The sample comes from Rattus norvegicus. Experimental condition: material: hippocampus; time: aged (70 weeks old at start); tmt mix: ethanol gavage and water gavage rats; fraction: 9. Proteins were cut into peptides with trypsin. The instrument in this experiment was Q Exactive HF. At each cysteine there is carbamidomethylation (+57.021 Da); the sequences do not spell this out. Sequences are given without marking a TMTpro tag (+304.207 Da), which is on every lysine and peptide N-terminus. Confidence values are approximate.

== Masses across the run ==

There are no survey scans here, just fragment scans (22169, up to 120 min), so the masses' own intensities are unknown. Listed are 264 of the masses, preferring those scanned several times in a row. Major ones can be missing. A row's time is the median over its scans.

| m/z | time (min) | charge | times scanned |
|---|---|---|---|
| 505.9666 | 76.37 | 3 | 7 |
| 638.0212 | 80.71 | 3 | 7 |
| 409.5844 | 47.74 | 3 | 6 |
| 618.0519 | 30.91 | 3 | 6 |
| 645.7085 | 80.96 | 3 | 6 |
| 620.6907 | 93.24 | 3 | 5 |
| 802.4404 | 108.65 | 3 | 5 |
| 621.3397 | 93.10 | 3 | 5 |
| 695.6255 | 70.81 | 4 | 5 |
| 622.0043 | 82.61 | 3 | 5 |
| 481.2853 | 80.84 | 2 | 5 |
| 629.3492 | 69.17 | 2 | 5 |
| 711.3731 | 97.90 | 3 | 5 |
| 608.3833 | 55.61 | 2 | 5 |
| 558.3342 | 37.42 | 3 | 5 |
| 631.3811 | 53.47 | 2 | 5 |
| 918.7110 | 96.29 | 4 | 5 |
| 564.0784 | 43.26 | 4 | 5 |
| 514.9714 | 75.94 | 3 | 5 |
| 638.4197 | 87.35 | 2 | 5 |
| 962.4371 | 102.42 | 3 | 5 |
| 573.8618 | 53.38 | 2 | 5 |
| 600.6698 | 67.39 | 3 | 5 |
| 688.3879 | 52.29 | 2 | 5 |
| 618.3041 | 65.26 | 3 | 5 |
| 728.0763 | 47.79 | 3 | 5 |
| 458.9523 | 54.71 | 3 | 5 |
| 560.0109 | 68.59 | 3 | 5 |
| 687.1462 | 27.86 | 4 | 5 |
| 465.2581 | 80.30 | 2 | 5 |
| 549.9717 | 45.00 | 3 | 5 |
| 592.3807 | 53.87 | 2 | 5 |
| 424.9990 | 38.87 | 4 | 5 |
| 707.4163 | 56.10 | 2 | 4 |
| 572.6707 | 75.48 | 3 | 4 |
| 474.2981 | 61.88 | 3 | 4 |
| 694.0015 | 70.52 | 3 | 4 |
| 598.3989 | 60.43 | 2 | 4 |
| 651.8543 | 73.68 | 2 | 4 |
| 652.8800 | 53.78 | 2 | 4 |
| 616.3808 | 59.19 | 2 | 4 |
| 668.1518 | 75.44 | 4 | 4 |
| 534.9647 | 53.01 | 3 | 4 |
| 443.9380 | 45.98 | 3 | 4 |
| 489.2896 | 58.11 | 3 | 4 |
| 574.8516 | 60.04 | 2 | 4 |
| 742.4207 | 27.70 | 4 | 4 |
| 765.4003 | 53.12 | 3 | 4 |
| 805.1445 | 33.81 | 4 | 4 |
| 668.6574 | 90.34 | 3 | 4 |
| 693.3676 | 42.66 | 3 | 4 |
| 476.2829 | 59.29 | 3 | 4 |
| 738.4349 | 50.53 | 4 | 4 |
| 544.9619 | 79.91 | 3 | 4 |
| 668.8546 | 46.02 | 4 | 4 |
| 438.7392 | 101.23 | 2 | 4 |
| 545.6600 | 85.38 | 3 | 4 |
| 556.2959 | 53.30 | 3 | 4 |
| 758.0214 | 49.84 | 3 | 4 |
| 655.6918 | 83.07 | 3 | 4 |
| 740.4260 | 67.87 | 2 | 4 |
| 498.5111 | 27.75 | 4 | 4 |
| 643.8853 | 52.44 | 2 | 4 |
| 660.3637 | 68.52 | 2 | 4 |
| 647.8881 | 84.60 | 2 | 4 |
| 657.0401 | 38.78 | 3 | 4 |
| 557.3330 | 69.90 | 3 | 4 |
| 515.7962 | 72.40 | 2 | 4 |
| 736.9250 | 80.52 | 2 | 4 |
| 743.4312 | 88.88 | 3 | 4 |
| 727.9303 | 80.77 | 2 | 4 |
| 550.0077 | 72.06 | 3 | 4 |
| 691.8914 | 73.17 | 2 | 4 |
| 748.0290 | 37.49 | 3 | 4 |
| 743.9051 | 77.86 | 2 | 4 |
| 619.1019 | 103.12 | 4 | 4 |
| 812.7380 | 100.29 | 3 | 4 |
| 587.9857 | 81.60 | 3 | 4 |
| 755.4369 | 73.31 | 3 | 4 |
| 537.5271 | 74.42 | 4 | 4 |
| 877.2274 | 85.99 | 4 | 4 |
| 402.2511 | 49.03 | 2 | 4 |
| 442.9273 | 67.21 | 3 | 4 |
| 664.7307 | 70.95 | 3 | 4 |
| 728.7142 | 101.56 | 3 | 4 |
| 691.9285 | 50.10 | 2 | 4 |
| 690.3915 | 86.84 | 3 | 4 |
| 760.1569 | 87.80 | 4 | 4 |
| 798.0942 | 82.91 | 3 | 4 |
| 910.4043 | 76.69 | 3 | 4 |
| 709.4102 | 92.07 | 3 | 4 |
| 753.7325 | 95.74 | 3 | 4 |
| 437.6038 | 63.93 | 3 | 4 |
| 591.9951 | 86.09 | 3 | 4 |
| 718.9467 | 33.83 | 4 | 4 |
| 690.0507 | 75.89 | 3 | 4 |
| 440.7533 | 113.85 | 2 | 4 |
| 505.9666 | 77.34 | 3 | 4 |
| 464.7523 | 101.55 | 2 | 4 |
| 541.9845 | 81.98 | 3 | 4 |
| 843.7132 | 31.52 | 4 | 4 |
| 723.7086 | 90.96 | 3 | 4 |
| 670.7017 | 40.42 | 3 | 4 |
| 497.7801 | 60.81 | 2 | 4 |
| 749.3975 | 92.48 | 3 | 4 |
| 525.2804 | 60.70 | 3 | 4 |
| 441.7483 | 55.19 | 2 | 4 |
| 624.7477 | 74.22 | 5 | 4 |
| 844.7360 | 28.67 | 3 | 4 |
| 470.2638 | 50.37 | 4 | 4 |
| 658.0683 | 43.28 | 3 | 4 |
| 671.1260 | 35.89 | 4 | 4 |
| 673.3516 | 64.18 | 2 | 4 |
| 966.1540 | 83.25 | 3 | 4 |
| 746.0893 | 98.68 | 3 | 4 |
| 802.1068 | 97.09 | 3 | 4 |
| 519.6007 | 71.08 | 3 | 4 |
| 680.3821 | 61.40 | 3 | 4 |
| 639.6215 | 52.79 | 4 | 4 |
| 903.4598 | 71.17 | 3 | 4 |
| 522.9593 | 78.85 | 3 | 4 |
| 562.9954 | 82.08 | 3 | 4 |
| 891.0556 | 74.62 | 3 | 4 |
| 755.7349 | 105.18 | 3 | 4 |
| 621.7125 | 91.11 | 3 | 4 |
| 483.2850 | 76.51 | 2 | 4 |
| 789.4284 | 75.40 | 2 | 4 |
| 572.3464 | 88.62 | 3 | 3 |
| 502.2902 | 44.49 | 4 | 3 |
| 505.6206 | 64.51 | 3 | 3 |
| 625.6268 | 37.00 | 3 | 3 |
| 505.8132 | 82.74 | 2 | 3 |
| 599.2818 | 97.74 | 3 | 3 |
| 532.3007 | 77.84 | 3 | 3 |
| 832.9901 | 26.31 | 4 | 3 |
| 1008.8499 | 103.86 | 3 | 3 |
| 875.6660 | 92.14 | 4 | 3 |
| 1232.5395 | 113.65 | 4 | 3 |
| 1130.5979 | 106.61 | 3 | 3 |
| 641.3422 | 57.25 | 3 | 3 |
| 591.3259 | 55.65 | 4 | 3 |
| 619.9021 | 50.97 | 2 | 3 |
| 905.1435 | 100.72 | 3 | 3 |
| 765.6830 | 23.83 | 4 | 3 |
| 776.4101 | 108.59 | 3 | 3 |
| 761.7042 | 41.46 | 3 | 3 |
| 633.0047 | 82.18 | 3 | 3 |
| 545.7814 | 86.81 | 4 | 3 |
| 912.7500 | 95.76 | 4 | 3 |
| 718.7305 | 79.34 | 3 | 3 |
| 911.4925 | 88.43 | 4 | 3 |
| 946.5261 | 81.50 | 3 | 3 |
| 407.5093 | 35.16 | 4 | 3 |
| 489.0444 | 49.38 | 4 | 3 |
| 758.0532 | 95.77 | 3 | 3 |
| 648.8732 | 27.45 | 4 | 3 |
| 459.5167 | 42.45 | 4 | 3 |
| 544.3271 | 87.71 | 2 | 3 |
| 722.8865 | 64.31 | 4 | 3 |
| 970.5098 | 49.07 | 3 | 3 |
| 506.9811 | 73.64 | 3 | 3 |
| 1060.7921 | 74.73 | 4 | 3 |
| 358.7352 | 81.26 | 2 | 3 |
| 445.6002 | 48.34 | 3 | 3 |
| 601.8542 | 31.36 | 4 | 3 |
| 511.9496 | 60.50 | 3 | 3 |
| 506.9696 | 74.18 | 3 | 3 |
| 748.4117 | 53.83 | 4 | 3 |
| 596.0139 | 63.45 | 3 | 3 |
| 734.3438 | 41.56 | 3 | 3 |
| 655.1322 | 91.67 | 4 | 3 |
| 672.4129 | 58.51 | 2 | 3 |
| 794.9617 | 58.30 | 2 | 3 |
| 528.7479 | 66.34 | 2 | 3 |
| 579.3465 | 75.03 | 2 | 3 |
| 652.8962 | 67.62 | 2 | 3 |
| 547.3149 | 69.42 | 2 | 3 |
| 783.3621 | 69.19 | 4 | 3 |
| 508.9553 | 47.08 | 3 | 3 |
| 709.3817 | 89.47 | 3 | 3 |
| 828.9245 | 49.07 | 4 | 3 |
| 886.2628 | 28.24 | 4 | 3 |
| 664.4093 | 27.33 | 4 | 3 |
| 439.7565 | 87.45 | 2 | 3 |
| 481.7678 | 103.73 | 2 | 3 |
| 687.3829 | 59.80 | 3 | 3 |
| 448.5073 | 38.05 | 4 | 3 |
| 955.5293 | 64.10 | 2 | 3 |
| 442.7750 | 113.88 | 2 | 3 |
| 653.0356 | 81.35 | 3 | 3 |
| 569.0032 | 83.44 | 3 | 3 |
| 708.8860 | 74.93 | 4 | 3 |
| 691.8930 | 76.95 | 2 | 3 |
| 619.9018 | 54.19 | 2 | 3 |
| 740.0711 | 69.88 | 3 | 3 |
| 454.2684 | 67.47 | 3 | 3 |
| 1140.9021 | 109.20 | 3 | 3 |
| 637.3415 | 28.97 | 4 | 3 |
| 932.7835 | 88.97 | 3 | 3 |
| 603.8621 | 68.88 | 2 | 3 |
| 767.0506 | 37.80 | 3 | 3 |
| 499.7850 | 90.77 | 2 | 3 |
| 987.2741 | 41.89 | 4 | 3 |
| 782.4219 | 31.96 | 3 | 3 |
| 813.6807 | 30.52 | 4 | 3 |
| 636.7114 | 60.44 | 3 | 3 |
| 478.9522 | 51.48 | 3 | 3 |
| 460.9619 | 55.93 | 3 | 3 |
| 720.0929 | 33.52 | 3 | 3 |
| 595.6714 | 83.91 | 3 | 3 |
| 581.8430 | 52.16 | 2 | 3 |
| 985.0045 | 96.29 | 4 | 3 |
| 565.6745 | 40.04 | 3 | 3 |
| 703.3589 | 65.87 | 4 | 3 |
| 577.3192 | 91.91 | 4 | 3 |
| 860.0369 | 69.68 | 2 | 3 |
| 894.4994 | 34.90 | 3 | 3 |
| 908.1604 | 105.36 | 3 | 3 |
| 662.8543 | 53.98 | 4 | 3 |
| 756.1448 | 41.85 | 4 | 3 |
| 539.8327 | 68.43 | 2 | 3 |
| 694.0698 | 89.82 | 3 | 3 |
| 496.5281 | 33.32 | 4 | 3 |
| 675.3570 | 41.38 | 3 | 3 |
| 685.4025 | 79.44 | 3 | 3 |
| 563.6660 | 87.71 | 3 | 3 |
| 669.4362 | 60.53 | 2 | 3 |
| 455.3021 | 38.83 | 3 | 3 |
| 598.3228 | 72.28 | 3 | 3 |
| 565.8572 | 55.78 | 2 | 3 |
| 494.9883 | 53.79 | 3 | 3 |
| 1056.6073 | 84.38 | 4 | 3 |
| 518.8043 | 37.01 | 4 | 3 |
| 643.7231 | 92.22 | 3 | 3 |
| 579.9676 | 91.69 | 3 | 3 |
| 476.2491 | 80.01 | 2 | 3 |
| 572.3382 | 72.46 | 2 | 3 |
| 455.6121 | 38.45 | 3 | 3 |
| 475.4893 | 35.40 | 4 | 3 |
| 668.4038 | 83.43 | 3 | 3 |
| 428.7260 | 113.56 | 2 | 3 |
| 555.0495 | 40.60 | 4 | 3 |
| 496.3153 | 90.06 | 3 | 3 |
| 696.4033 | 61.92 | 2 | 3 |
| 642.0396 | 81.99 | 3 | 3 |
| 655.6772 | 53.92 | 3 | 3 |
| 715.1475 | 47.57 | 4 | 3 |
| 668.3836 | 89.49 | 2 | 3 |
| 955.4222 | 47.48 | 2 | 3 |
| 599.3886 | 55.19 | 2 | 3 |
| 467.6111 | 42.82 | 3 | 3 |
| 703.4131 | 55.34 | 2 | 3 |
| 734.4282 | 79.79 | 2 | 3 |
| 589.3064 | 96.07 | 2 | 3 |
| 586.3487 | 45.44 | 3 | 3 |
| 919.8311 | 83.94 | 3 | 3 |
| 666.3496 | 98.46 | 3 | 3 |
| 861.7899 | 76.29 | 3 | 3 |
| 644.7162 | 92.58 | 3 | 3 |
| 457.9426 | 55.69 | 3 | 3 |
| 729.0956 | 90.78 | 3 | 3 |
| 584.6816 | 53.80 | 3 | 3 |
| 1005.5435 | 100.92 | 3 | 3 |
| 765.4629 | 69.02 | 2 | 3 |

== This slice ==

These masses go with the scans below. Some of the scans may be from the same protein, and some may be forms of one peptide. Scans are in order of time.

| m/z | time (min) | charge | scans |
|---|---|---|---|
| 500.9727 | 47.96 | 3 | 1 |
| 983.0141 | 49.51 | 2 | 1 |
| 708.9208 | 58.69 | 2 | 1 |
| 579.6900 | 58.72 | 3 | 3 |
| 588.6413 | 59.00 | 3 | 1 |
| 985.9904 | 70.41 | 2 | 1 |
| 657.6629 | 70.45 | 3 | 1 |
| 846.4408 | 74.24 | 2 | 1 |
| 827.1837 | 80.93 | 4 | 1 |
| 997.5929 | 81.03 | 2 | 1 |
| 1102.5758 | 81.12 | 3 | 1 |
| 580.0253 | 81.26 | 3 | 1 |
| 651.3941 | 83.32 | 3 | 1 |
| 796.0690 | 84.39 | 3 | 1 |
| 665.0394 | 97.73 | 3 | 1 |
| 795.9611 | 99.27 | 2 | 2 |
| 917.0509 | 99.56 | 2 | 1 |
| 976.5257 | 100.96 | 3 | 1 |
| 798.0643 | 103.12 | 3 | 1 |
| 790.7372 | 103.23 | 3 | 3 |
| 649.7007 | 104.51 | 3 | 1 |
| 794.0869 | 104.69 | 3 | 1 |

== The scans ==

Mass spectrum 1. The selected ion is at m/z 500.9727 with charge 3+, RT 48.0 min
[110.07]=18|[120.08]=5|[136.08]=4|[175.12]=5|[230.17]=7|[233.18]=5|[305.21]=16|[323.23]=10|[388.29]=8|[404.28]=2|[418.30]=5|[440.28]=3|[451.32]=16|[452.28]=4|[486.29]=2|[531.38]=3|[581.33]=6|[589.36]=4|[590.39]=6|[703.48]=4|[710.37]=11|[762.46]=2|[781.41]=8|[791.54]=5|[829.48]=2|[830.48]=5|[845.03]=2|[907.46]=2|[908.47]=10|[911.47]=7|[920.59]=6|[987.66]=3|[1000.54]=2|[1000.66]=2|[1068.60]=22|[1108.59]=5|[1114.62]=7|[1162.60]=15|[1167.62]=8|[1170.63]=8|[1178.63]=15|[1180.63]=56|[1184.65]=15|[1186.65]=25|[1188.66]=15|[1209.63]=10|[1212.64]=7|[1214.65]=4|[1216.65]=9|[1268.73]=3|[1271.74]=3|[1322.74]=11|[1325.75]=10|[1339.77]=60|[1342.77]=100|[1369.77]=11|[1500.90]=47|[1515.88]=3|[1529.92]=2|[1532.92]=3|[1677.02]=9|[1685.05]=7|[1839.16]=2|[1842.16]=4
Marked peaks: {"y1": 451.32, "y4": 791.54, "y5": 920.59, "b1": 452.28, "b2": 581.33, "b3": 710.37, "b4": 781.41, "y2-NH3": 590.39, "y3-NH3": 703.48, "precursor": 1500.90, "imm(F)": 120.08, "tag ion": 305.21}
Proposed sequence: FEEALRK
Confidence: 0.90
From: RCG42525 (Mtus2, A6K190)

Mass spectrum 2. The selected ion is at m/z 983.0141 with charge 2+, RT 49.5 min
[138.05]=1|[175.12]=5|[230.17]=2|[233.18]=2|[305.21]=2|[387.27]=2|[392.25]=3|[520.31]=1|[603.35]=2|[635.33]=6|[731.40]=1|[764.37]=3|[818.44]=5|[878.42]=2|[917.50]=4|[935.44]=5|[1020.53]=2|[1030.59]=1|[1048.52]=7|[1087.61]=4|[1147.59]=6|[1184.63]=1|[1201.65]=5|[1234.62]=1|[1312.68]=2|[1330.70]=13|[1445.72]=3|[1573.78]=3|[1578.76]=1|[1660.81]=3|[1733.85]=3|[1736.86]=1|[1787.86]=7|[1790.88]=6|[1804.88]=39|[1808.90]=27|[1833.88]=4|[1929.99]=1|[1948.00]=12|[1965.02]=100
Marked peaks: {"y1": 175.12, "y3": 387.27, "y5": 603.35, "y6": 731.40, "y7": 818.44, "y8": 917.50, "y9": 1030.59, "y10": 1087.61, "y11": 1201.65, "y12": 1330.70, "y13": 1445.72, "y14": 1573.78, "b1": 392.25, "b2": 520.31, "b3": 635.33, "b4": 764.37, "b5": 878.42, "b6": 935.44, "b7": 1048.52, "b8": 1147.59, "b9": 1234.62, "b12": 1578.76, "y11-NH3": 1184.63, "y12-H2O": 1312.68, "a7": 1020.53, "precursor": 1965.02, "tag ion": 305.21}
Proposed sequence: SQDENGIVSQSEVIR
Confidence: 0.99
From: Phospholipid-transporting ATPase (Atp8a1, A6JDA0)

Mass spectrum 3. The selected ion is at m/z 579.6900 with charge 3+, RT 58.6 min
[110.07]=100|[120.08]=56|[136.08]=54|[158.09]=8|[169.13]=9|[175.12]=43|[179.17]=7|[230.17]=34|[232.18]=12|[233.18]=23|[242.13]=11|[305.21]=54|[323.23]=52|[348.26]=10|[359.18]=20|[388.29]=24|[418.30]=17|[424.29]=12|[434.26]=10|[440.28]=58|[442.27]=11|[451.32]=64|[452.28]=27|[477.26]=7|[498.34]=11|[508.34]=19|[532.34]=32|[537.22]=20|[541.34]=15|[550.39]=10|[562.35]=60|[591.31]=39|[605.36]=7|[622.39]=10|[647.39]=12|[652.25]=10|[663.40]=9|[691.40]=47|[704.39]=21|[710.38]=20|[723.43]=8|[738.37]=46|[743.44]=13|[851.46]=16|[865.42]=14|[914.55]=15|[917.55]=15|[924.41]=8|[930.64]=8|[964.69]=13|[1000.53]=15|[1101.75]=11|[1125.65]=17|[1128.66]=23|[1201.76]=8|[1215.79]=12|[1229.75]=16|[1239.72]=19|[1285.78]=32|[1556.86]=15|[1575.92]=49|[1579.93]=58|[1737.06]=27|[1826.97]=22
Marked peaks: {"y1": 175.12, "y4": 498.34, "y5": 930.64, "y8": 1285.78, "b1": 452.28, "b5": 1239.72, "y1-NH3": 158.09, "a1": 424.29, "precursor": 1737.06, "imm(F)": 120.08, "tag ion": 305.21}
Proposed sequence: FPEEKPLLR
Confidence: 0.90
From: Isoform 2 of Protein NDRG4 (Ndrg4, Q9Z2L9-2) (or a close relative)

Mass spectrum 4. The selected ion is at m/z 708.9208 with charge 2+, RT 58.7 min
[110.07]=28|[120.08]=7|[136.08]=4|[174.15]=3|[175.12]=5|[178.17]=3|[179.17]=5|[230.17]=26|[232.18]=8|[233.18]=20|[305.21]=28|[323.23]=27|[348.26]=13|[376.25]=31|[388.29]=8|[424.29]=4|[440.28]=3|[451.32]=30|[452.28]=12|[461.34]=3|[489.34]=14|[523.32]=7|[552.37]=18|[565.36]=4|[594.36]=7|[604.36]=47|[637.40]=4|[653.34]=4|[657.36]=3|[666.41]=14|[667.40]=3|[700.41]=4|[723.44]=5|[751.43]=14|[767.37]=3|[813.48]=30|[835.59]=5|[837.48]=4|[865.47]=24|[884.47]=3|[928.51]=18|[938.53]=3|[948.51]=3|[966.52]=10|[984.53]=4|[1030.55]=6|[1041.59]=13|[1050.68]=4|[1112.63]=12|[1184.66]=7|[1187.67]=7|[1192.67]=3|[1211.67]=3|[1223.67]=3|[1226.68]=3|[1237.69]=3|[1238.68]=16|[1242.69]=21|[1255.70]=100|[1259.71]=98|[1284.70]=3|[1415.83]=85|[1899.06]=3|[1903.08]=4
Marked peaks: {"y1": 451.32, "y2": 552.37, "y3": 666.41, "y4": 813.48, "y5": 928.51, "y6": 1041.59, "b1": 376.25, "b2": 489.34, "b3": 604.36, "b4": 751.43, "b5": 865.47, "b6": 966.52, "b6-H2O": 948.51, "a1": 348.26, "a2": 461.34, "a4": 723.44, "a5": 837.48, "precursor-NH3^2": 700.41, "imm(F)": 120.08, "tag ion": 305.21}
Proposed sequence: ALDFNTK
Confidence: 0.99
From: Phospholipid-transporting ATPase (Atp8a1, A6JDA0)

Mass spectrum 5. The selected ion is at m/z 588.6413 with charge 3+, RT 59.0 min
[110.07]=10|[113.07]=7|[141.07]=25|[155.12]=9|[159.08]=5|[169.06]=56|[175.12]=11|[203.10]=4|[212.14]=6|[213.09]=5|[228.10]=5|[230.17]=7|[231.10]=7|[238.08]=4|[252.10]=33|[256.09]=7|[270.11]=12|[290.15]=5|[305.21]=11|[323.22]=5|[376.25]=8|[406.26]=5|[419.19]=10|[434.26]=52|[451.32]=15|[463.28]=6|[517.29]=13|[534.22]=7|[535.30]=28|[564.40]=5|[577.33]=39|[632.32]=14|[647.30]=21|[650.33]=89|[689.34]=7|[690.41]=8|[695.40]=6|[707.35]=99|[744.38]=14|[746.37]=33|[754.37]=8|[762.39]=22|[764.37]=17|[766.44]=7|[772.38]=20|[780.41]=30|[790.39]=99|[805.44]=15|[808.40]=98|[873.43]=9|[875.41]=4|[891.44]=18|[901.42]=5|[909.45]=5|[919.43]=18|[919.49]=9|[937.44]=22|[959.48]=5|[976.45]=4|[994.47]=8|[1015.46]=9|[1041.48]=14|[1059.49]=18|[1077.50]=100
Marked peaks: {"y1": 175.12, "y2": 290.15, "y3": 419.19, "y4": 534.22, "y5": 647.30, "y6": 746.37, "y8": 959.48, "b1": 376.25, "b2": 463.28, "b3": 577.33, "b4": 690.41, "b5": 805.44, "tag ion": 305.21}
Proposed sequence: ASNIDNVVLDEDR
Confidence: 0.90
From: Transcription elongation factor SPT5 (Supt5h, A0A8I5ZR84)

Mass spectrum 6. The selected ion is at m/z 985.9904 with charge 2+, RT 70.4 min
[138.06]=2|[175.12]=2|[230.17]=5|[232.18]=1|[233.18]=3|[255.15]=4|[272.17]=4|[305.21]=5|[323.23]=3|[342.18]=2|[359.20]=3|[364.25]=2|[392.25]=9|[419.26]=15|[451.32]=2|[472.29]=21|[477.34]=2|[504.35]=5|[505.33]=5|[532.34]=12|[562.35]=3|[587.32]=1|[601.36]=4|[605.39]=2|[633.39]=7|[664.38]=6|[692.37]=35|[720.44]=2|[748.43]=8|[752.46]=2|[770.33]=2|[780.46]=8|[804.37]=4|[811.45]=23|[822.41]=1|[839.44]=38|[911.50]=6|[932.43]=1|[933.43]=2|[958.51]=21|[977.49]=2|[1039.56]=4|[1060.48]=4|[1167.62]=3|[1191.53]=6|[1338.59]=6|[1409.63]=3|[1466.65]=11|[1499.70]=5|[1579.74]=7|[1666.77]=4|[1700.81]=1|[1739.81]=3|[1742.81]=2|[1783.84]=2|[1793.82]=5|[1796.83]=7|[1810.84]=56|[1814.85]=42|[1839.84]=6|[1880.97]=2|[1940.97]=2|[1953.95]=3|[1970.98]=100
Marked peaks: {"y1": 175.12, "y2": 272.17, "y3": 359.20, "y4": 472.29, "y5": 587.32, "y7": 804.37, "y8": 932.43, "y9": 1060.48, "y10": 1191.53, "y11": 1338.59, "y12": 1409.63, "y13": 1466.65, "y14": 1579.74, "b1": 392.25, "b2": 505.33, "b3": 562.35, "b4": 633.39, "b5": 780.46, "b6": 911.50, "b7": 1039.56, "b8": 1167.62, "b11": 1499.70, "y2-NH3": 255.15, "y3-NH3": 342.18, "a1": 364.25, "a2": 477.34, "a4": 605.39, "a5": 752.46, "precursor-NH3^2": 977.49, "precursor": 1970.98, "tag ion": 305.21, "y8 iso1": 933.43}
Proposed sequence: SLGAFMQQGCDISPR
Confidence: 0.99
From: Glutamate receptor 2 (Gria2, P19491) (or a close relative)

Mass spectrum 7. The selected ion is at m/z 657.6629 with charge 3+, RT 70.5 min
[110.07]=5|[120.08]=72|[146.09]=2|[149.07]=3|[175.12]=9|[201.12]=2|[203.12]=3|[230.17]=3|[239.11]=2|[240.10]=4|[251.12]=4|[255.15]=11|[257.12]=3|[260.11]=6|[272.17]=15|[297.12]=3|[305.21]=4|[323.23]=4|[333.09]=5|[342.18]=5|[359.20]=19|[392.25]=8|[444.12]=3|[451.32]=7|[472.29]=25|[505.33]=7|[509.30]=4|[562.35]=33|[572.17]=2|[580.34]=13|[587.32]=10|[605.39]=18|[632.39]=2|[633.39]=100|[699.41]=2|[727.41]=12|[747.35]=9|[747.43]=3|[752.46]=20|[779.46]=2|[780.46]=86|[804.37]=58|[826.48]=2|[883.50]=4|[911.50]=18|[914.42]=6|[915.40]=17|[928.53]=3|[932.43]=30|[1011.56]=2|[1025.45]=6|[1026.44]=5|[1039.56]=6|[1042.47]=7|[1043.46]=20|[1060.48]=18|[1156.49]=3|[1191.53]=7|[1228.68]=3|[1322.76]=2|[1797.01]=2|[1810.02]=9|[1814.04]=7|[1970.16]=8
Same neutral mass as scan 6, in a different charge state and at about the same time. Recurring here: that scan's y2, y3, y4, y5, y7, y8, y9 and y10.
Marked peaks: {"y1": 175.12, "y2": 272.17, "y3": 359.20, "y4": 472.29, "y5": 587.32, "y6": 747.35, "y7": 804.37, "y8": 932.43, "y9": 1060.48, "y10": 1191.53, "b1": 392.25, "b2": 505.33, "b3": 562.35, "b4": 633.39, "b5": 780.46, "b6": 911.50, "b7": 1039.56, "y2-NH3": 255.15, "y3-NH3": 342.18, "y8-H2O": 914.42, "y8-NH3": 915.40, "y9-H2O": 1042.47, "y9-NH3": 1043.46, "a4": 605.39, "a5": 752.46, "a6": 883.50, "a7": 1011.56, "int. IS": 201.12, "int. QQ": 257.12, "int. MQ": 260.11, "int. GCD": 333.09, "imm(F)": 120.08, "tag ion": 305.21}
Proposed sequence: SLGAFMQQGCDISPR
Confidence: 0.99
From: Glutamate receptor 2 (Gria2, P19491) (or a close relative)

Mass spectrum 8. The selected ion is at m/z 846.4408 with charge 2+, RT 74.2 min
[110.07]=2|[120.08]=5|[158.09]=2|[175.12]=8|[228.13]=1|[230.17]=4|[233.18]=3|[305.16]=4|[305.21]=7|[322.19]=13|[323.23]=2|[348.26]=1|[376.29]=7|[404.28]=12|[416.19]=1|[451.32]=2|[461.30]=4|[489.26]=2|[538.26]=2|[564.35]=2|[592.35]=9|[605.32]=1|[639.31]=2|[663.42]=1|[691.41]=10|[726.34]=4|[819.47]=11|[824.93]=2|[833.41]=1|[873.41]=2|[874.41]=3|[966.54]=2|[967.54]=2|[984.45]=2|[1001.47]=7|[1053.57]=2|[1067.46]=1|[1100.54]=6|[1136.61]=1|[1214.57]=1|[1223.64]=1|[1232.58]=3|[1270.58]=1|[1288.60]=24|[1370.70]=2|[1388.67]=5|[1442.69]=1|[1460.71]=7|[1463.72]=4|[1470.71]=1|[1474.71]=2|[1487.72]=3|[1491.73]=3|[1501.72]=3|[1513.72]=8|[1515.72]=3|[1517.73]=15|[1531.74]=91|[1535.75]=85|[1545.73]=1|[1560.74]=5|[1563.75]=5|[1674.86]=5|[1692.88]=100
Marked peaks: {"y1": 175.12, "y2": 322.19, "y4": 538.26, "y5": 639.31, "y6": 726.34, "y7": 873.41, "y8": 1001.47, "y9": 1100.54, "y11": 1288.60, "b1": 404.28, "b2": 461.30, "b3": 592.35, "b4": 691.41, "b5": 819.47, "b6": 966.54, "b7": 1053.57, "b10": 1370.70, "y1-NH3": 158.09, "y2-NH3": 305.16, "y8-NH3": 984.45, "y11-H2O": 1270.58, "b8-H2O": 1136.61, "b9-H2O": 1223.64, "a1": 376.29, "a3": 564.35, "a4": 663.42, "int. GMVQ": 416.19, "imm(F)": 120.08, "tag ion": 305.21, "b6 iso1": 967.54}
Proposed sequence: VGMVQFSTSEFR
Confidence: 0.99
From: Glutamate receptor 2 (Gria2, P19491)

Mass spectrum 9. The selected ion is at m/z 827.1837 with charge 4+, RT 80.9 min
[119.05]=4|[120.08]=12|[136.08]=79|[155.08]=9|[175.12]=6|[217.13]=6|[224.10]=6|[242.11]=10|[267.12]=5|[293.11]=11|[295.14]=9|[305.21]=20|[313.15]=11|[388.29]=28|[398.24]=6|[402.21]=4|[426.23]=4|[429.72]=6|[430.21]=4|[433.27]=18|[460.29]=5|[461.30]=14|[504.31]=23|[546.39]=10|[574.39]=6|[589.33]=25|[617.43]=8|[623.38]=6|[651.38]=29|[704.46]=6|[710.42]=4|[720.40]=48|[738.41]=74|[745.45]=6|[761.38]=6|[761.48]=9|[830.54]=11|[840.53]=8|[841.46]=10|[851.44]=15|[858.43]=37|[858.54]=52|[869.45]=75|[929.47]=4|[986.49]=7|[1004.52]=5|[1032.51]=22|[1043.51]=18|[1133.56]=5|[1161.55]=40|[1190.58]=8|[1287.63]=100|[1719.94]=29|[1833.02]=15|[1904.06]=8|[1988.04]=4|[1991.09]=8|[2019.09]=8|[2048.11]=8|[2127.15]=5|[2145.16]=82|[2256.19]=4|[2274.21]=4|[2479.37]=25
Marked peaks: {"y1": 175.12, "y4": 460.29, "y5": 589.33, "y7": 761.38, "y8": 858.43, "y8^2": 429.72, "y9": 929.47, "y10": 986.49, "y11": 1043.51, "y12": 1190.58, "y13": 1287.63, "y14": 1719.94, "y15": 1833.02, "y16": 1904.06, "y17": 1991.09, "y18": 2048.11, "y19": 2145.16, "y20": 2274.21, "b1": 433.27, "b2": 504.31, "b3": 651.38, "b4": 738.41, "b5": 869.45, "b6": 1032.51, "b7": 1161.55, "b13": 2019.09, "y19-H2O": 2127.15, "y20-H2O": 2256.19, "b4-H2O": 720.40, "b5-H2O": 851.44, "a3": 623.38, "a4": 710.42, "a5": 841.46, "a6": 1004.52, "a7": 1133.56, "int. PG": 155.08, "int. PGS-H2O": 224.10, "int. PGS": 242.11, "int. YE": 293.11, "int. PGSA": 313.15, "int. PGSAL": 426.23, "int. PFGGA": 430.21, "int. LK": 546.39, "int. ALK": 617.43, "int. SALK": 704.46, "int. PGSALK": 858.54, "imm(F)": 120.08, "imm(Y)": 136.08, "tag ion": 305.21}
Proposed sequence: QAFSMYEPGSALKPFGGAPGDELATR
Confidence: 0.99
From: ARF GTPase-activating protein GIT1 (Git1, Q9Z272)

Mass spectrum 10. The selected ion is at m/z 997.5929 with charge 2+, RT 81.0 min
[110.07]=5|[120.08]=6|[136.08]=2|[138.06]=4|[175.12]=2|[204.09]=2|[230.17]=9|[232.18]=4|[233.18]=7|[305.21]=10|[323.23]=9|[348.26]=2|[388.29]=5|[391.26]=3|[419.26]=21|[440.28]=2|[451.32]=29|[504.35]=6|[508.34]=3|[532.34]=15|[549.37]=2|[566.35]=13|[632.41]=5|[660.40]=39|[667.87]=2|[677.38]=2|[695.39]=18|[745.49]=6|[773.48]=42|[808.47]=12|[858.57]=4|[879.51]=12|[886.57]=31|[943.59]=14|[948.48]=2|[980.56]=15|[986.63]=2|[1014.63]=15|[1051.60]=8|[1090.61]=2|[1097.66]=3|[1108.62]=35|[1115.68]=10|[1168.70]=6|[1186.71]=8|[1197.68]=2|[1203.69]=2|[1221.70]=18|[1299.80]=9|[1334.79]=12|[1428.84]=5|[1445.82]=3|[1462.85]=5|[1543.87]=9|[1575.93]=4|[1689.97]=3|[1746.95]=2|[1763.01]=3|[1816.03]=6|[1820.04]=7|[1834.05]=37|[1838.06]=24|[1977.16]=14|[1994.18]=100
Marked peaks: {"y1": 451.32, "y2": 566.35, "y3": 695.39, "y4": 808.47, "y5": 879.51, "y6": 980.56, "y7": 1051.60, "y8": 1108.62, "y9": 1221.70, "y10": 1334.79, "y11": 1462.85, "y12": 1575.93, "b1": 419.26, "b2": 532.34, "b3": 660.40, "b4": 773.48, "b5": 886.57, "b6": 943.59, "b7": 1014.63, "b8": 1115.68, "b9": 1186.71, "b10": 1299.80, "b11": 1428.84, "b12": 1543.87, "y3-H2O": 677.38, "y8-H2O": 1090.61, "y9-H2O": 1203.69, "y11-NH3": 1445.82, "b8-H2O": 1097.66, "b9-H2O": 1168.70, "a1": 391.26, "a2": 504.35, "a3": 632.41, "a4": 745.49, "a5": 858.57, "a7": 986.63, "precursor": 1994.18, "tag ion": 305.21}
Proposed sequence: NLQLLGATAIEDK
Confidence: 0.99
From: Phospholipid-transporting ATPase (Atp8a1, A6JDA0)

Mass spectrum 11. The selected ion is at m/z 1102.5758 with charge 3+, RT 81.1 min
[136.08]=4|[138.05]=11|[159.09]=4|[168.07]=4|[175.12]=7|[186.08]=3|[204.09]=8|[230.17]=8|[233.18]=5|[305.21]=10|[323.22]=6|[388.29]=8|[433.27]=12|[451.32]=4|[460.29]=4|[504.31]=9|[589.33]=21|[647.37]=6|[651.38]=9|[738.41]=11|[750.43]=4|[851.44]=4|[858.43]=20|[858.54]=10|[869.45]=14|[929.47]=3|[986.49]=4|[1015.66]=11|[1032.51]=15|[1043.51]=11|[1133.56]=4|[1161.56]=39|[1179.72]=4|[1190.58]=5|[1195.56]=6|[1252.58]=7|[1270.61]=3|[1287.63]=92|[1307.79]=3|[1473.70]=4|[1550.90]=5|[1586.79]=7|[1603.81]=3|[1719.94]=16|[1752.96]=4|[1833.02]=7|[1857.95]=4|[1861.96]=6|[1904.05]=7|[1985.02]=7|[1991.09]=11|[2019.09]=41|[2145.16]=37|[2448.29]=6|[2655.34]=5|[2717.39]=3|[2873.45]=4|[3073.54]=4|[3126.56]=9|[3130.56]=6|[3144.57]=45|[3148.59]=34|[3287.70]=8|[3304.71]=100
Same neutral mass as scan 9, at another charge and at about the same time. Recurring here: scan 9's y11, y12, y13, y14, y15, y16, y17 and y19.
Marked peaks: {"y1": 175.12, "y4": 460.29, "y5": 589.33, "y8": 858.43, "y9": 929.47, "y10": 986.49, "y11": 1043.51, "y12": 1190.58, "y13": 1287.63, "y14": 1719.94, "y15": 1833.02, "y16": 1904.05, "y17": 1991.09, "y19": 2145.16, "y23": 2655.34, "y25": 2873.45, "b1": 433.27, "b2": 504.31, "b3": 651.38, "b4": 738.41, "b5": 869.45, "b6": 1032.51, "b7": 1161.56, "b11": 1473.70, "b12": 1586.79, "b13": 2019.09, "b18": 2448.29, "b21": 2717.39, "y13-NH3": 1270.61, "b5-H2O": 851.44, "a7": 1133.56, "int. PGSALK": 858.54, "imm(Y)": 136.08, "tag ion": 305.21}
Proposed sequence: QAFSMYEPGSALKPFGGAPGDELATR
Confidence: 0.99
From: ARF GTPase-activating protein GIT1 (Git1, Q9Z272)

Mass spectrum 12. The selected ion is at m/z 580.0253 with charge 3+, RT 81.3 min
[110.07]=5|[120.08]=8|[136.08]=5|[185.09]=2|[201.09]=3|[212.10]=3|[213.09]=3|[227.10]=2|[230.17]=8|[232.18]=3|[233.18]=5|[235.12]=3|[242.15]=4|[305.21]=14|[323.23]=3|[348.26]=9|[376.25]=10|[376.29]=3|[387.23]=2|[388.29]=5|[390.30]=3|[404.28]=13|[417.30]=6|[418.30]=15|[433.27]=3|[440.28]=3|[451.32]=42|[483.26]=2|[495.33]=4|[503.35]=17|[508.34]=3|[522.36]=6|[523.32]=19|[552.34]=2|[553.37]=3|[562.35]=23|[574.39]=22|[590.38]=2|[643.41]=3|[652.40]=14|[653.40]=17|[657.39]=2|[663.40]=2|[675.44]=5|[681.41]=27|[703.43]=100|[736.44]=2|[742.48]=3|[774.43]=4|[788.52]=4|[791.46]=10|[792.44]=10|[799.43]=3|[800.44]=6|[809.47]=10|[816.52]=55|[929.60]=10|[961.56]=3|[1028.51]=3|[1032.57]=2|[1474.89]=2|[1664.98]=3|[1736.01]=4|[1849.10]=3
Marked peaks: {"y1": 451.32, "y3": 681.41, "y4": 809.47, "b1": 404.28, "b2": 503.35, "b3": 574.39, "b4": 703.43, "b5": 816.52, "b6": 929.60, "y2-H2O": 562.35, "y3-H2O": 663.40, "y4-H2O": 791.46, "y4-NH3": 792.44, "a1": 376.29, "a4": 675.44, "a5": 788.52, "int. AE": 201.09, "int. LQ": 242.15, "tag ion": 305.21}
Proposed sequence: VVAELLQTEK
Confidence: 0.99
From: Dynamin-binding protein (Dnmbp, M0R4F8)

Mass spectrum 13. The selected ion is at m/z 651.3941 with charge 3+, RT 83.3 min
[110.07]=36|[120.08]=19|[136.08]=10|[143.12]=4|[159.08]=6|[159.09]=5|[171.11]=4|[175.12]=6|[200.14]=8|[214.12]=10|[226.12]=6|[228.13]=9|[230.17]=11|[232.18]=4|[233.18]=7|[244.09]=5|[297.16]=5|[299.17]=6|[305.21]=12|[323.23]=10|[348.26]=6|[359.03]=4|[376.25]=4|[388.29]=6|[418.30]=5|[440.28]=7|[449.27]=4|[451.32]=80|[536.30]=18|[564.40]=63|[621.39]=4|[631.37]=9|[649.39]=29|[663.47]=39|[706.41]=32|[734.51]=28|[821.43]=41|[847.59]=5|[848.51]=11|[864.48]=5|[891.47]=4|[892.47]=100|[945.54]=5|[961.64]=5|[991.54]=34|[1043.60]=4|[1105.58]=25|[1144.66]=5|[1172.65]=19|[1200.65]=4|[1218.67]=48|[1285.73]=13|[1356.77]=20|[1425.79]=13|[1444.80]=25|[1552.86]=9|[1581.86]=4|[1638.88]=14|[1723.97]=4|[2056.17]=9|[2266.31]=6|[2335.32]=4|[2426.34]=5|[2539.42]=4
Marked peaks: {"y1": 451.32, "y2": 564.40, "y3": 663.47, "y4": 734.51, "y5": 847.59, "y6": 961.64, "b2": 449.27, "b3": 536.30, "b4": 649.39, "b5": 706.41, "b6": 821.43, "b7": 892.47, "b8": 991.54, "b9": 1105.58, "b10": 1218.67, "b4-H2O": 631.37, "b10-H2O": 1200.65, "a4": 621.39, "a7": 864.48, "int. LG-CO": 143.12, "int. LG": 171.11, "int. NL-CO": 200.14, "int. VN": 214.12, "int. NL": 228.13, "int. GN[Deamidated]A": 244.09, "int. NLA": 299.17, "tag ion": 305.21}
Proposed sequence: GSSLGN[Deamidated]AVNLAVLK
Confidence: 0.99
From: Glutamate receptor 2 (Gria2, P19491) (or a close relative)

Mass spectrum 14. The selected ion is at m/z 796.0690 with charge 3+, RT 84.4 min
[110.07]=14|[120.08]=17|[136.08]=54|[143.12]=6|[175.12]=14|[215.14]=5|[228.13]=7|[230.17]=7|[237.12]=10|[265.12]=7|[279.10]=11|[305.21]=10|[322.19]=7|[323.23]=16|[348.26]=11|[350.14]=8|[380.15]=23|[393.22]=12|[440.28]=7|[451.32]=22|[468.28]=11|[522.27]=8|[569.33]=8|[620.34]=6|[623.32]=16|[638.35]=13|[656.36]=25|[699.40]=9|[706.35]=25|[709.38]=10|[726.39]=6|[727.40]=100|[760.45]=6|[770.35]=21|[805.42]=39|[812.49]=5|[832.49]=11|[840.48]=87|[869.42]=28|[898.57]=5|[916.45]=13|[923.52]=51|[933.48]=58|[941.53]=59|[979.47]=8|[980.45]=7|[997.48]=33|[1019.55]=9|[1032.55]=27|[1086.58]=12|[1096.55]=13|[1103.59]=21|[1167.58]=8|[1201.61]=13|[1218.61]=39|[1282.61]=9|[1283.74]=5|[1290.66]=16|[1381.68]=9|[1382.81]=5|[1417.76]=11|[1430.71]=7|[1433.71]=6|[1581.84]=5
Marked peaks: {"y1": 175.12, "y2": 322.19, "y3": 393.22, "y4": 522.27, "y5": 623.32, "y6": 770.35, "y7": 869.42, "y8": 997.48, "y9": 1096.55, "y10": 1167.58, "y11": 1282.61, "b1": 468.28, "b2": 569.33, "b3": 656.36, "b4": 727.40, "b5": 840.48, "b6": 941.53, "b9": 1290.66, "y6-CH4SO": 706.35, "y7-CH4SO": 805.42, "y8-CH4SO": 933.48, "y8-H2O": 979.47, "y8-NH3": 980.45, "y9-CH4SO": 1032.55, "y10-CH4SO": 1103.59, "y11-CH4SO": 1218.61, "y12-CH4SO": 1381.68, "b3-H2O": 638.35, "b4-H2O": 709.38, "b6-H2O": 923.52, "b7-H2O": 1086.58, "b8-H2O": 1201.61, "a1": 440.28, "a4": 699.40, "int. LT": 215.14, "int. VQ": 228.13, "int. TY-CO": 237.12, "int. TY": 265.12, "int. YD": 279.10, "int. YDA": 350.14, "int. TYD": 380.15, "imm(F)": 120.08, "imm(Y)": 136.08, "tag ion": 305.21}
Proposed sequence: YTSALTYDAVQVM[Oxidation]TEAFR
Confidence: 0.99
From: Glutamate receptor 2 (Gria2, P19491)

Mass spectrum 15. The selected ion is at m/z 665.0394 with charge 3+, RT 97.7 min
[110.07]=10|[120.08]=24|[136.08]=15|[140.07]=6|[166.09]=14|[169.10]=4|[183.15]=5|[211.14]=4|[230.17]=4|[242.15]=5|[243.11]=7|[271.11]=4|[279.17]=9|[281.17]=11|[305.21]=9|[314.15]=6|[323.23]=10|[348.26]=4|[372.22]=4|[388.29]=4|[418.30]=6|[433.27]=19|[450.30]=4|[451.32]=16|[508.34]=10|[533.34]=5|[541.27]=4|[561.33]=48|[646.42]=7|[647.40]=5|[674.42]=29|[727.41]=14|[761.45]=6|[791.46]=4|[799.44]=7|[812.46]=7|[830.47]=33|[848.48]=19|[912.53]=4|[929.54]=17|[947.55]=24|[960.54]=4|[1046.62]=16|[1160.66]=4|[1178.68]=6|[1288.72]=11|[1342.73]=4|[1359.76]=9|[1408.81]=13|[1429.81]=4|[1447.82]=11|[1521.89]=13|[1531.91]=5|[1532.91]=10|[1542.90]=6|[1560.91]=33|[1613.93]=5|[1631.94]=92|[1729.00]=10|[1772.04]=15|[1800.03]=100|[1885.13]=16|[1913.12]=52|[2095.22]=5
Marked peaks: {"y1": 166.09, "y2": 279.17, "b1": 433.27, "b2": 561.33, "b3": 674.42, "b4": 761.45, "b5": 848.48, "b6": 947.55, "b7": 1046.62, "b8": 1160.66, "b9": 1288.72, "b10": 1359.76, "b5-H2O": 830.47, "b6-H2O": 929.54, "b10-NH3": 1342.73, "a2": 533.34, "a3": 646.42, "int. NQA": 314.15, "imm(F)": 120.08, "tag ion": 305.21}
Proposed sequence: QQISSVVNQANLQLF
Confidence: 0.99
From: Isoform 2 of Protein NDRG4 (Ndrg4, Q9Z2L9-2) (or a close relative)

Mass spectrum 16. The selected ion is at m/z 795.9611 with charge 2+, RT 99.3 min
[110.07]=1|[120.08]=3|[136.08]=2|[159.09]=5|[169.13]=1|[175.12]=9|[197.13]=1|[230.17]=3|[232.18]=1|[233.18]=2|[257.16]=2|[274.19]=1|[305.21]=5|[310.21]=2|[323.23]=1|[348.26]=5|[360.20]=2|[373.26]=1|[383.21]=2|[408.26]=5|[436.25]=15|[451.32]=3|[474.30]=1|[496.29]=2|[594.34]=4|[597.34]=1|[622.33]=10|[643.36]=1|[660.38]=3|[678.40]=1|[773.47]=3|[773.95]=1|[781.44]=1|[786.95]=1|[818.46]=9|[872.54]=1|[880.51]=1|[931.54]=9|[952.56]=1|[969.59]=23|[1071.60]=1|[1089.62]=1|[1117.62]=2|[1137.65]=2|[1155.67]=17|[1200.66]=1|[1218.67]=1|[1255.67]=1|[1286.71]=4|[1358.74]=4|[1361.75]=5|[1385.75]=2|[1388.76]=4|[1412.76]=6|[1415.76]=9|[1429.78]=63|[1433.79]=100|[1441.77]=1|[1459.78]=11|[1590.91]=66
Marked peaks: {"y1": 175.12, "y2": 274.19, "y3": 373.26, "y4": 474.30, "y5": 660.38, "y6": 773.47, "y7": 872.54, "y8": 969.59, "y9": 1155.67, "b1": 436.25, "b2": 622.33, "b4": 818.46, "b5": 931.54, "b6": 1117.62, "b7": 1218.67, "y2-NH3": 257.16, "y5-NH3": 643.36, "y8-NH3": 952.56, "y9-H2O": 1137.65, "b7-H2O": 1200.66, "a1": 408.26, "a2": 594.34, "a6": 1089.62, "precursor-H2O^2": 786.95, "precursor": 1590.91, "int. PVL": 310.21, "int. WPV": 383.21, "int. WPVL": 496.29, "int. PVLWT": 597.34, "imm(W)": 159.09, "tag ion": 305.21}
Proposed sequence: MWPVLWTVVR
Confidence: 0.99
From: Small integral membrane protein 12 (Smim12, D4ACP2)

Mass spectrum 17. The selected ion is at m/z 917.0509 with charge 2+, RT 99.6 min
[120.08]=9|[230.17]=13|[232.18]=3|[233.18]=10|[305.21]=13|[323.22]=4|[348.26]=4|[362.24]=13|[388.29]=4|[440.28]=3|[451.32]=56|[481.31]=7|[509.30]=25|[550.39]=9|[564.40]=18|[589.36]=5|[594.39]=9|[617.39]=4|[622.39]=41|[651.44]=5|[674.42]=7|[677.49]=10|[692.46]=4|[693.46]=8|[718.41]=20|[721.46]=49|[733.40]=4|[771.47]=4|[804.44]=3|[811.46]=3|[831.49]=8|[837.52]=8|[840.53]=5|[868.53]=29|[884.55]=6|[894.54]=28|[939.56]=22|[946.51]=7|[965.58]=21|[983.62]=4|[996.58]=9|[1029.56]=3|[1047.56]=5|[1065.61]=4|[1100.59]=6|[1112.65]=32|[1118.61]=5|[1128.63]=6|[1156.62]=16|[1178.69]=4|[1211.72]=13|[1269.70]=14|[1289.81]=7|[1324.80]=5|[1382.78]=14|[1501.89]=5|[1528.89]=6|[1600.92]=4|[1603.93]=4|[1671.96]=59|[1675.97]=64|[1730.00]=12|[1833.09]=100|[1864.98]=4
Marked peaks: {"y1": 451.32, "y2": 564.40, "y3": 677.49, "y4": 837.52, "y5": 894.54, "y6": 965.58, "y7": 1112.65, "y8": 1211.72, "y9": 1324.80, "b1": 362.24, "b2": 509.30, "b3": 622.39, "b4": 721.46, "b5": 868.53, "b6": 939.56, "b7": 996.58, "b8": 1156.62, "b9": 1269.70, "b10": 1382.78, "a2": 481.31, "a3": 594.39, "a4": 693.46, "a5": 840.53, "a8": 1128.63, "precursor": 1833.09, "imm(F)": 120.08, "tag ion": 305.21}
Proposed sequence: GFLVFAGCLLK
Confidence: 0.99
From: D-beta-hydroxybutyrate dehydrogenase, mitochondrial (Bdh1, P29147)

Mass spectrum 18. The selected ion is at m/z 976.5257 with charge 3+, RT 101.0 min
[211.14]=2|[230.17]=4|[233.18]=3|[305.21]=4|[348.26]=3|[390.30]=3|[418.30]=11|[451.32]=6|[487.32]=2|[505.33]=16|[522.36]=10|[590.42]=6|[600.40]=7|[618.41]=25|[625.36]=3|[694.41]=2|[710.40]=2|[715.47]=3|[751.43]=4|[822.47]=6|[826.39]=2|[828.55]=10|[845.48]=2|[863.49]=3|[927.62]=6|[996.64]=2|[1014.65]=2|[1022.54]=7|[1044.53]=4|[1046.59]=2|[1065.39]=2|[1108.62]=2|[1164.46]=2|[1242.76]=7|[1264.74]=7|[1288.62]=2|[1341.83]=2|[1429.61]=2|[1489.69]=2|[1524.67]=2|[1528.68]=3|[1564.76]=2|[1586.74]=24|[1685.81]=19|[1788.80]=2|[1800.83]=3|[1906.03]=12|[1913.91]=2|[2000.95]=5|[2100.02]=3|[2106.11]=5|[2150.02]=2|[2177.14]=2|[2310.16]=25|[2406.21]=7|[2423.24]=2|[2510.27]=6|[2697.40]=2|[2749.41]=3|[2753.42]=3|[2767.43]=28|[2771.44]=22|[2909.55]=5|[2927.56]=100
Marked peaks: {"y1": 451.32, "y2": 522.36, "y4": 694.41, "y5": 751.43, "y6": 822.47, "y8": 1022.54, "y12": 1489.69, "y13": 1586.74, "y14": 1685.81, "y15": 1800.83, "y16": 1913.91, "y17": 2000.95, "y18": 2100.02, "y20": 2310.16, "y21": 2423.24, "y22": 2510.27, "b1": 418.30, "b2": 505.33, "b3": 618.41, "b4": 715.47, "b5": 828.55, "b6": 927.62, "b7": 1014.65, "b9": 1242.76, "b10": 1341.83, "b15": 1906.03, "b17": 2106.11, "b18": 2177.14, "b21": 2406.21, "b2-H2O": 487.32, "b3-H2O": 600.40, "b7-H2O": 996.64, "a1": 390.30, "a3": 590.42, "precursor": 2927.56, "int. IP": 211.14, "int. PLVSLD": 625.36, "tag ion": 305.21}
Proposed sequence: LSIPLVSLDVPSGWDAEAGGDAK and a sodium ion in place of a proton (+21.982 Da), position not fixed by the fragments
Confidence: 0.90
From: YjeF N-terminal domain containing 3 (Yjefn3, F1M695)

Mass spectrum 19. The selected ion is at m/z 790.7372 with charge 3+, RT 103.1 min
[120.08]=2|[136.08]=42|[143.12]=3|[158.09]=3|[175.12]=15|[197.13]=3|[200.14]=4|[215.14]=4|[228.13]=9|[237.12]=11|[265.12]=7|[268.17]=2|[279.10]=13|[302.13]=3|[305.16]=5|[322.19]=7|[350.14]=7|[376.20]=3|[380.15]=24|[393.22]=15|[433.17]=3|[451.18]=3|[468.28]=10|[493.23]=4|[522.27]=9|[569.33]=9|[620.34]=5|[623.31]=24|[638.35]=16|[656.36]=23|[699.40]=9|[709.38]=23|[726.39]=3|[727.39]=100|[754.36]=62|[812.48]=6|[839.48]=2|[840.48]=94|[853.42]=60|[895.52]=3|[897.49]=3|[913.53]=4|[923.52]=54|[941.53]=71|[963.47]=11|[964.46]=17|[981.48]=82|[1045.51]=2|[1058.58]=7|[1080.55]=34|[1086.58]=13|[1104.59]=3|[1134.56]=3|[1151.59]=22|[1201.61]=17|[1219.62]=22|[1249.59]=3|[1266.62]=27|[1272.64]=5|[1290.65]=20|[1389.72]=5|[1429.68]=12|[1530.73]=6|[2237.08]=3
Compared with scan 14, this peptide measures about 16.00 Da lighter. The peaks in common include that scan's b5, b6, b9, y1, y2, y3, y4 and y5. Moved by the same mass: scan 14's y6 to 754.36, y7 to 853.42, y8 to 981.48, y9 to 1080.55, y10 to 1151.59.
Marked peaks: {"y1": 175.12, "y2": 322.19, "y3": 393.22, "y4": 522.27, "y5": 623.31, "y6": 754.36, "y7": 853.42, "y8": 981.48, "y9": 1080.55, "y10": 1151.59, "y11": 1266.62, "y12": 1429.68, "y13": 1530.73, "b1": 468.28, "b2": 569.33, "b3": 656.36, "b4": 727.39, "b5": 840.48, "b6": 941.53, "b7": 1104.59, "b8": 1219.62, "b9": 1290.65, "b10": 1389.72, "y1-NH3": 158.09, "y2-NH3": 305.16, "y3-NH3": 376.20, "y8-H2O": 963.47, "y8-NH3": 964.46, "y10-NH3": 1134.56, "y11-NH3": 1249.59, "b3-H2O": 638.35, "b4-H2O": 709.38, "b6-H2O": 923.52, "b7-H2O": 1086.58, "b8-H2O": 1201.61, "b9-H2O": 1272.64, "a4": 699.40, "a5": 812.48, "a6": 913.53, "int. LT-H2O": 197.13, "int. VQ-CO": 200.14, "int. LT": 215.14, "int. VQ": 228.13, "int. TY-CO": 237.12, "int. TY": 265.12, "int. YD": 279.10, "int. TEA": 302.13, "int. YDA": 350.14, "int. TYD": 380.15, "int. MTEA": 433.17, "int. TYDA": 451.18, "int. LTYD": 493.23, "imm(F)": 120.08, "imm(Y)": 136.08}
Proposed sequence: YTSALTYDAVQVMTEAFR
Confidence: 0.99
From: Glutamate receptor 2 (Gria2, P19491)

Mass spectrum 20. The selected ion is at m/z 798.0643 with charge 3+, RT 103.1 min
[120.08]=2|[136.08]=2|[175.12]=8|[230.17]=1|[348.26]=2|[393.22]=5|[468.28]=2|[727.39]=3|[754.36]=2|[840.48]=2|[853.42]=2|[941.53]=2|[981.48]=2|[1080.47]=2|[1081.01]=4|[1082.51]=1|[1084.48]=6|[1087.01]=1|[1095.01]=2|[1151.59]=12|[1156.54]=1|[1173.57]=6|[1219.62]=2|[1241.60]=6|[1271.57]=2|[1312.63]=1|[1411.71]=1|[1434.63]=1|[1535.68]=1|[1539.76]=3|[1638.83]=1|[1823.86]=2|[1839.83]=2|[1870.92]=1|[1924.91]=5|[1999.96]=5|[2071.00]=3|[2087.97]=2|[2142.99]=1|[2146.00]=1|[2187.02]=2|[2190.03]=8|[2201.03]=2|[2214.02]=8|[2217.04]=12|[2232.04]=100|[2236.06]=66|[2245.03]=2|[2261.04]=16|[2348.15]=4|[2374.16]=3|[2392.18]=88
Relative to scan 19, this peptide measures about 21.98 Da heavier. The peaks in common include that scan's b5, b6, y1, y3, y6, y7, y8 and y10. Shifted by that mass: that scan's b8 to 1241.60, b9 to 1312.63, b10 to 1411.71.
Marked peaks: {"y1": 175.12, "y3": 393.22, "y6": 754.36, "y7": 853.42, "y8": 981.48, "y10": 1151.59, "y16": 1823.86, "y17": 1924.91, "b1": 468.28, "b4": 727.39, "b5": 840.48, "b6": 941.53, "b8": 1241.60, "b9": 1312.63, "b10": 1411.71, "b11": 1539.76, "b12": 1638.83, "b14": 1870.92, "b15": 1999.96, "b16": 2071.00, "y11-NH3": 1271.57, "y12-NH3": 1434.63, "y13-NH3": 1535.68, "b17-NH3": 2201.03, "precursor": 2392.18, "imm(F)": 120.08, "imm(Y)": 136.08}
Proposed sequence: YTSALTYDAVQVMTEAFR, carrying a sodium ion in place of a proton (+21.982 Da) at an undetermined site
Confidence: 0.90
From: Glutamate receptor 2 (Gria2, P19491)

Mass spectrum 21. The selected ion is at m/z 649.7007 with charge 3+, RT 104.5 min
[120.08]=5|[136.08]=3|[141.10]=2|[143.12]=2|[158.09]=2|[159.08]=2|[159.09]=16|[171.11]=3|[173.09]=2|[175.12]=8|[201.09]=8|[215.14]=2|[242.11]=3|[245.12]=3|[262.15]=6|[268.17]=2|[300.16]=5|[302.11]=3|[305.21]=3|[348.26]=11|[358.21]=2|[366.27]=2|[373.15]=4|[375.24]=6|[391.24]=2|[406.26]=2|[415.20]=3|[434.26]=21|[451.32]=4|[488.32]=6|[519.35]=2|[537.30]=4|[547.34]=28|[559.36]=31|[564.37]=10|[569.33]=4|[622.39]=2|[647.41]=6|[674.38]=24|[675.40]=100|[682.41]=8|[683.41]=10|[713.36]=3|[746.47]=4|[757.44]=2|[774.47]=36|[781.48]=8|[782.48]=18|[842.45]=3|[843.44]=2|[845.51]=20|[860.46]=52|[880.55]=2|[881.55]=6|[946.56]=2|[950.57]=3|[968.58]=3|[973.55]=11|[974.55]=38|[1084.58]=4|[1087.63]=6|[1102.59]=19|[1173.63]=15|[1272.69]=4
Marked peaks: {"y1": 175.12, "y2": 262.15, "y3": 375.24, "y4": 488.32, "y5": 559.36, "y6": 674.38, "y7": 860.46, "y8": 973.55, "y9": 1102.59, "y10": 1173.63, "y11": 1272.69, "b1": 434.26, "b2": 547.34, "b3": 675.40, "b4": 774.47, "b5": 845.51, "b6": 974.55, "b7": 1087.63, "y1-NH3": 158.09, "y2-NH3": 245.12, "y3-NH3": 358.21, "y7-H2O": 842.45, "y7-NH3": 843.44, "y9-H2O": 1084.58, "b4-NH3": 757.44, "a1": 406.26, "a2": 519.35, "a3": 647.41, "a4": 746.47, "a6": 946.56, "int. VA-CO": 143.12, "int. VA": 171.11, "int. AE-CO": 173.09, "int. AE": 201.09, "int. VAE": 300.16, "int. WD": 302.11, "int. WDA": 373.15, "int. LWD": 415.20, "imm(W)": 159.09, "tag ion": 305.21}
Proposed sequence: ELQVAELWDALLSR
Confidence: 0.99
From: Caspase-9 (Casp9, A0A9K3Y7W8)

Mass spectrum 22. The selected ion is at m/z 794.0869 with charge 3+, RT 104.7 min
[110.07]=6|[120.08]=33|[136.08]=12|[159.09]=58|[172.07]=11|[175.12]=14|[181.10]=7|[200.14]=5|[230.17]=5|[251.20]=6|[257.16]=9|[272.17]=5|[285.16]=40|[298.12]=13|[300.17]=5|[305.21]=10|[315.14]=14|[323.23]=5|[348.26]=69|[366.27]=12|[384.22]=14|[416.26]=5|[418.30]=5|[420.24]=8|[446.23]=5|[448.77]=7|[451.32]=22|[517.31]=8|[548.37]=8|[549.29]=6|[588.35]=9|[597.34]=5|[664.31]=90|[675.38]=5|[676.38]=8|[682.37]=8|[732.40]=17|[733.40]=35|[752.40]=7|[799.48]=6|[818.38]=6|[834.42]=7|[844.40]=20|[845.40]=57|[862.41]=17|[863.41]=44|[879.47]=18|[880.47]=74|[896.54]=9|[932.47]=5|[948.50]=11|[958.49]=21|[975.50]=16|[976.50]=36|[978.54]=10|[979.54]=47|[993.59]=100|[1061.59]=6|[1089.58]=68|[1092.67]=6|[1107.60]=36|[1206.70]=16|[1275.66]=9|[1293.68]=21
Marked peaks: {"y1": 175.12, "y4": 416.26, "y5": 517.31, "y6": 588.35, "y7": 675.38, "y8": 732.40, "y9": 879.47, "y10": 978.54, "b1": 420.24, "b2": 549.29, "b3": 664.31, "b5": 862.41, "b6": 975.50, "b5-H2O": 844.40, "a5": 834.42, "imm(F)": 120.08, "imm(W)": 159.09, "tag ion": 305.21}
Proposed sequence: DEDPTLLWQVFGSATGLAR
Confidence: 0.99
From: Calcium voltage-gated channel auxiliary subunit alpha2delta 1 (Cacna2d1, A0A0G2K8L7)

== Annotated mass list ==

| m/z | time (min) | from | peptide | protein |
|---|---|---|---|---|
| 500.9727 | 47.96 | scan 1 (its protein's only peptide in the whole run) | FEEALRK | Mtus2 (rests on one peptide) |
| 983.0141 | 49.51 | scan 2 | SQDENGIVSQSEVIR | Atp8a1 |
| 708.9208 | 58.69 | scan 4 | ALDFNTK | Atp8a1 |
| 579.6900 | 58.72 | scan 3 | FPEEKPLLR | Ndrg4 (or a close relative) |
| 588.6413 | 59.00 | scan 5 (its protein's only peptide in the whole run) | ASNIDNVVLDEDR | Supt5h (rests on one peptide) |
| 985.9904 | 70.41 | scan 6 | SLGAFMQQGCDISPR | Gria2 (or a close relative) |
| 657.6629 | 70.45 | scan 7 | SLGAFMQQGCDISPR | Gria2 (or a close relative) |
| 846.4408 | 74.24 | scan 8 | VGMVQFSTSEFR | Gria2 |
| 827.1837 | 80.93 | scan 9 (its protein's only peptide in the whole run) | QAFSMYEPGSALKPFGGAPGDELATR | Git1 (rests on one peptide) |
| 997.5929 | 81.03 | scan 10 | NLQLLGATAIEDK | Atp8a1 |
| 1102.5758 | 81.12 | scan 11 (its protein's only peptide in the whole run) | QAFSMYEPGSALKPFGGAPGDELATR | Git1 (rests on one peptide) |
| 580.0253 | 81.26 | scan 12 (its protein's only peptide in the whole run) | VVAELLQTEK | Dnmbp (rests on one peptide) |
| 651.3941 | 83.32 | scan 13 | GSSLGN[Deamidated]AVNLAVLK | Gria2 (or a close relative) |
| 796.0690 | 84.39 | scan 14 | YTSALTYDAVQVM[Oxidation]TEAFR | Gria2 |
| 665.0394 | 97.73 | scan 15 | QQISSVVNQANLQLF | Ndrg4 (or a close relative) |
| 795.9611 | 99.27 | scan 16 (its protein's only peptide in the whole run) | MWPVLWTVVR | Smim12 (rests on one peptide) |
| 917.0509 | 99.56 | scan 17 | GFLVFAGCLLK | Bdh1 |
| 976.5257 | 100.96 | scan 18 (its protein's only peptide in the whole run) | LSIPLVSLDVPSGWDAEAGGDAK + a sodium ion in place of a proton (+21.982 Da) (site open) | Yjefn3 (rests on one peptide) |
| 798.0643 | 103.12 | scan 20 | YTSALTYDAVQVMTEAFR plus a sodium ion in place of a proton (+21.982 Da), site not determined | Gria2 |
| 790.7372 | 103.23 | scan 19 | YTSALTYDAVQVMTEAFR | Gria2 |
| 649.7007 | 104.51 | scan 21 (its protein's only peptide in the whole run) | ELQVAELWDALLSR | Casp9 (rests on one peptide) |
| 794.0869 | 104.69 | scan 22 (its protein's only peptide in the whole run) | DEDPTLLWQVFGSATGLAR | Cacna2d1 (rests on one peptide) |

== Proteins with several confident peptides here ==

- Scans 2, 4 and 10: 3 peptides of Phospholipid-transporting ATPase (Atp8a1, A6JDA0). These scans cover residues 635-647, 857-863 and 1062-1076 of its 1088 residues.
- Scans 3 and 15: 2 peptides of Isoform 2 of Protein NDRG4 (Ndrg4, Q9Z2L9-2). These scans cover residues 9-17 and 219-233 of its 384 residues. Each could also come from a close relative.
- Scans 6, 7, 8, 13, 14, 19 and 20: 4 peptides of Glutamate receptor 2 (Gria2, P19491). These scans cover residues 46-57, 295-312, 601-615 and 760-773 of its 883 residues. 2 of the peptides could also come from a close relative.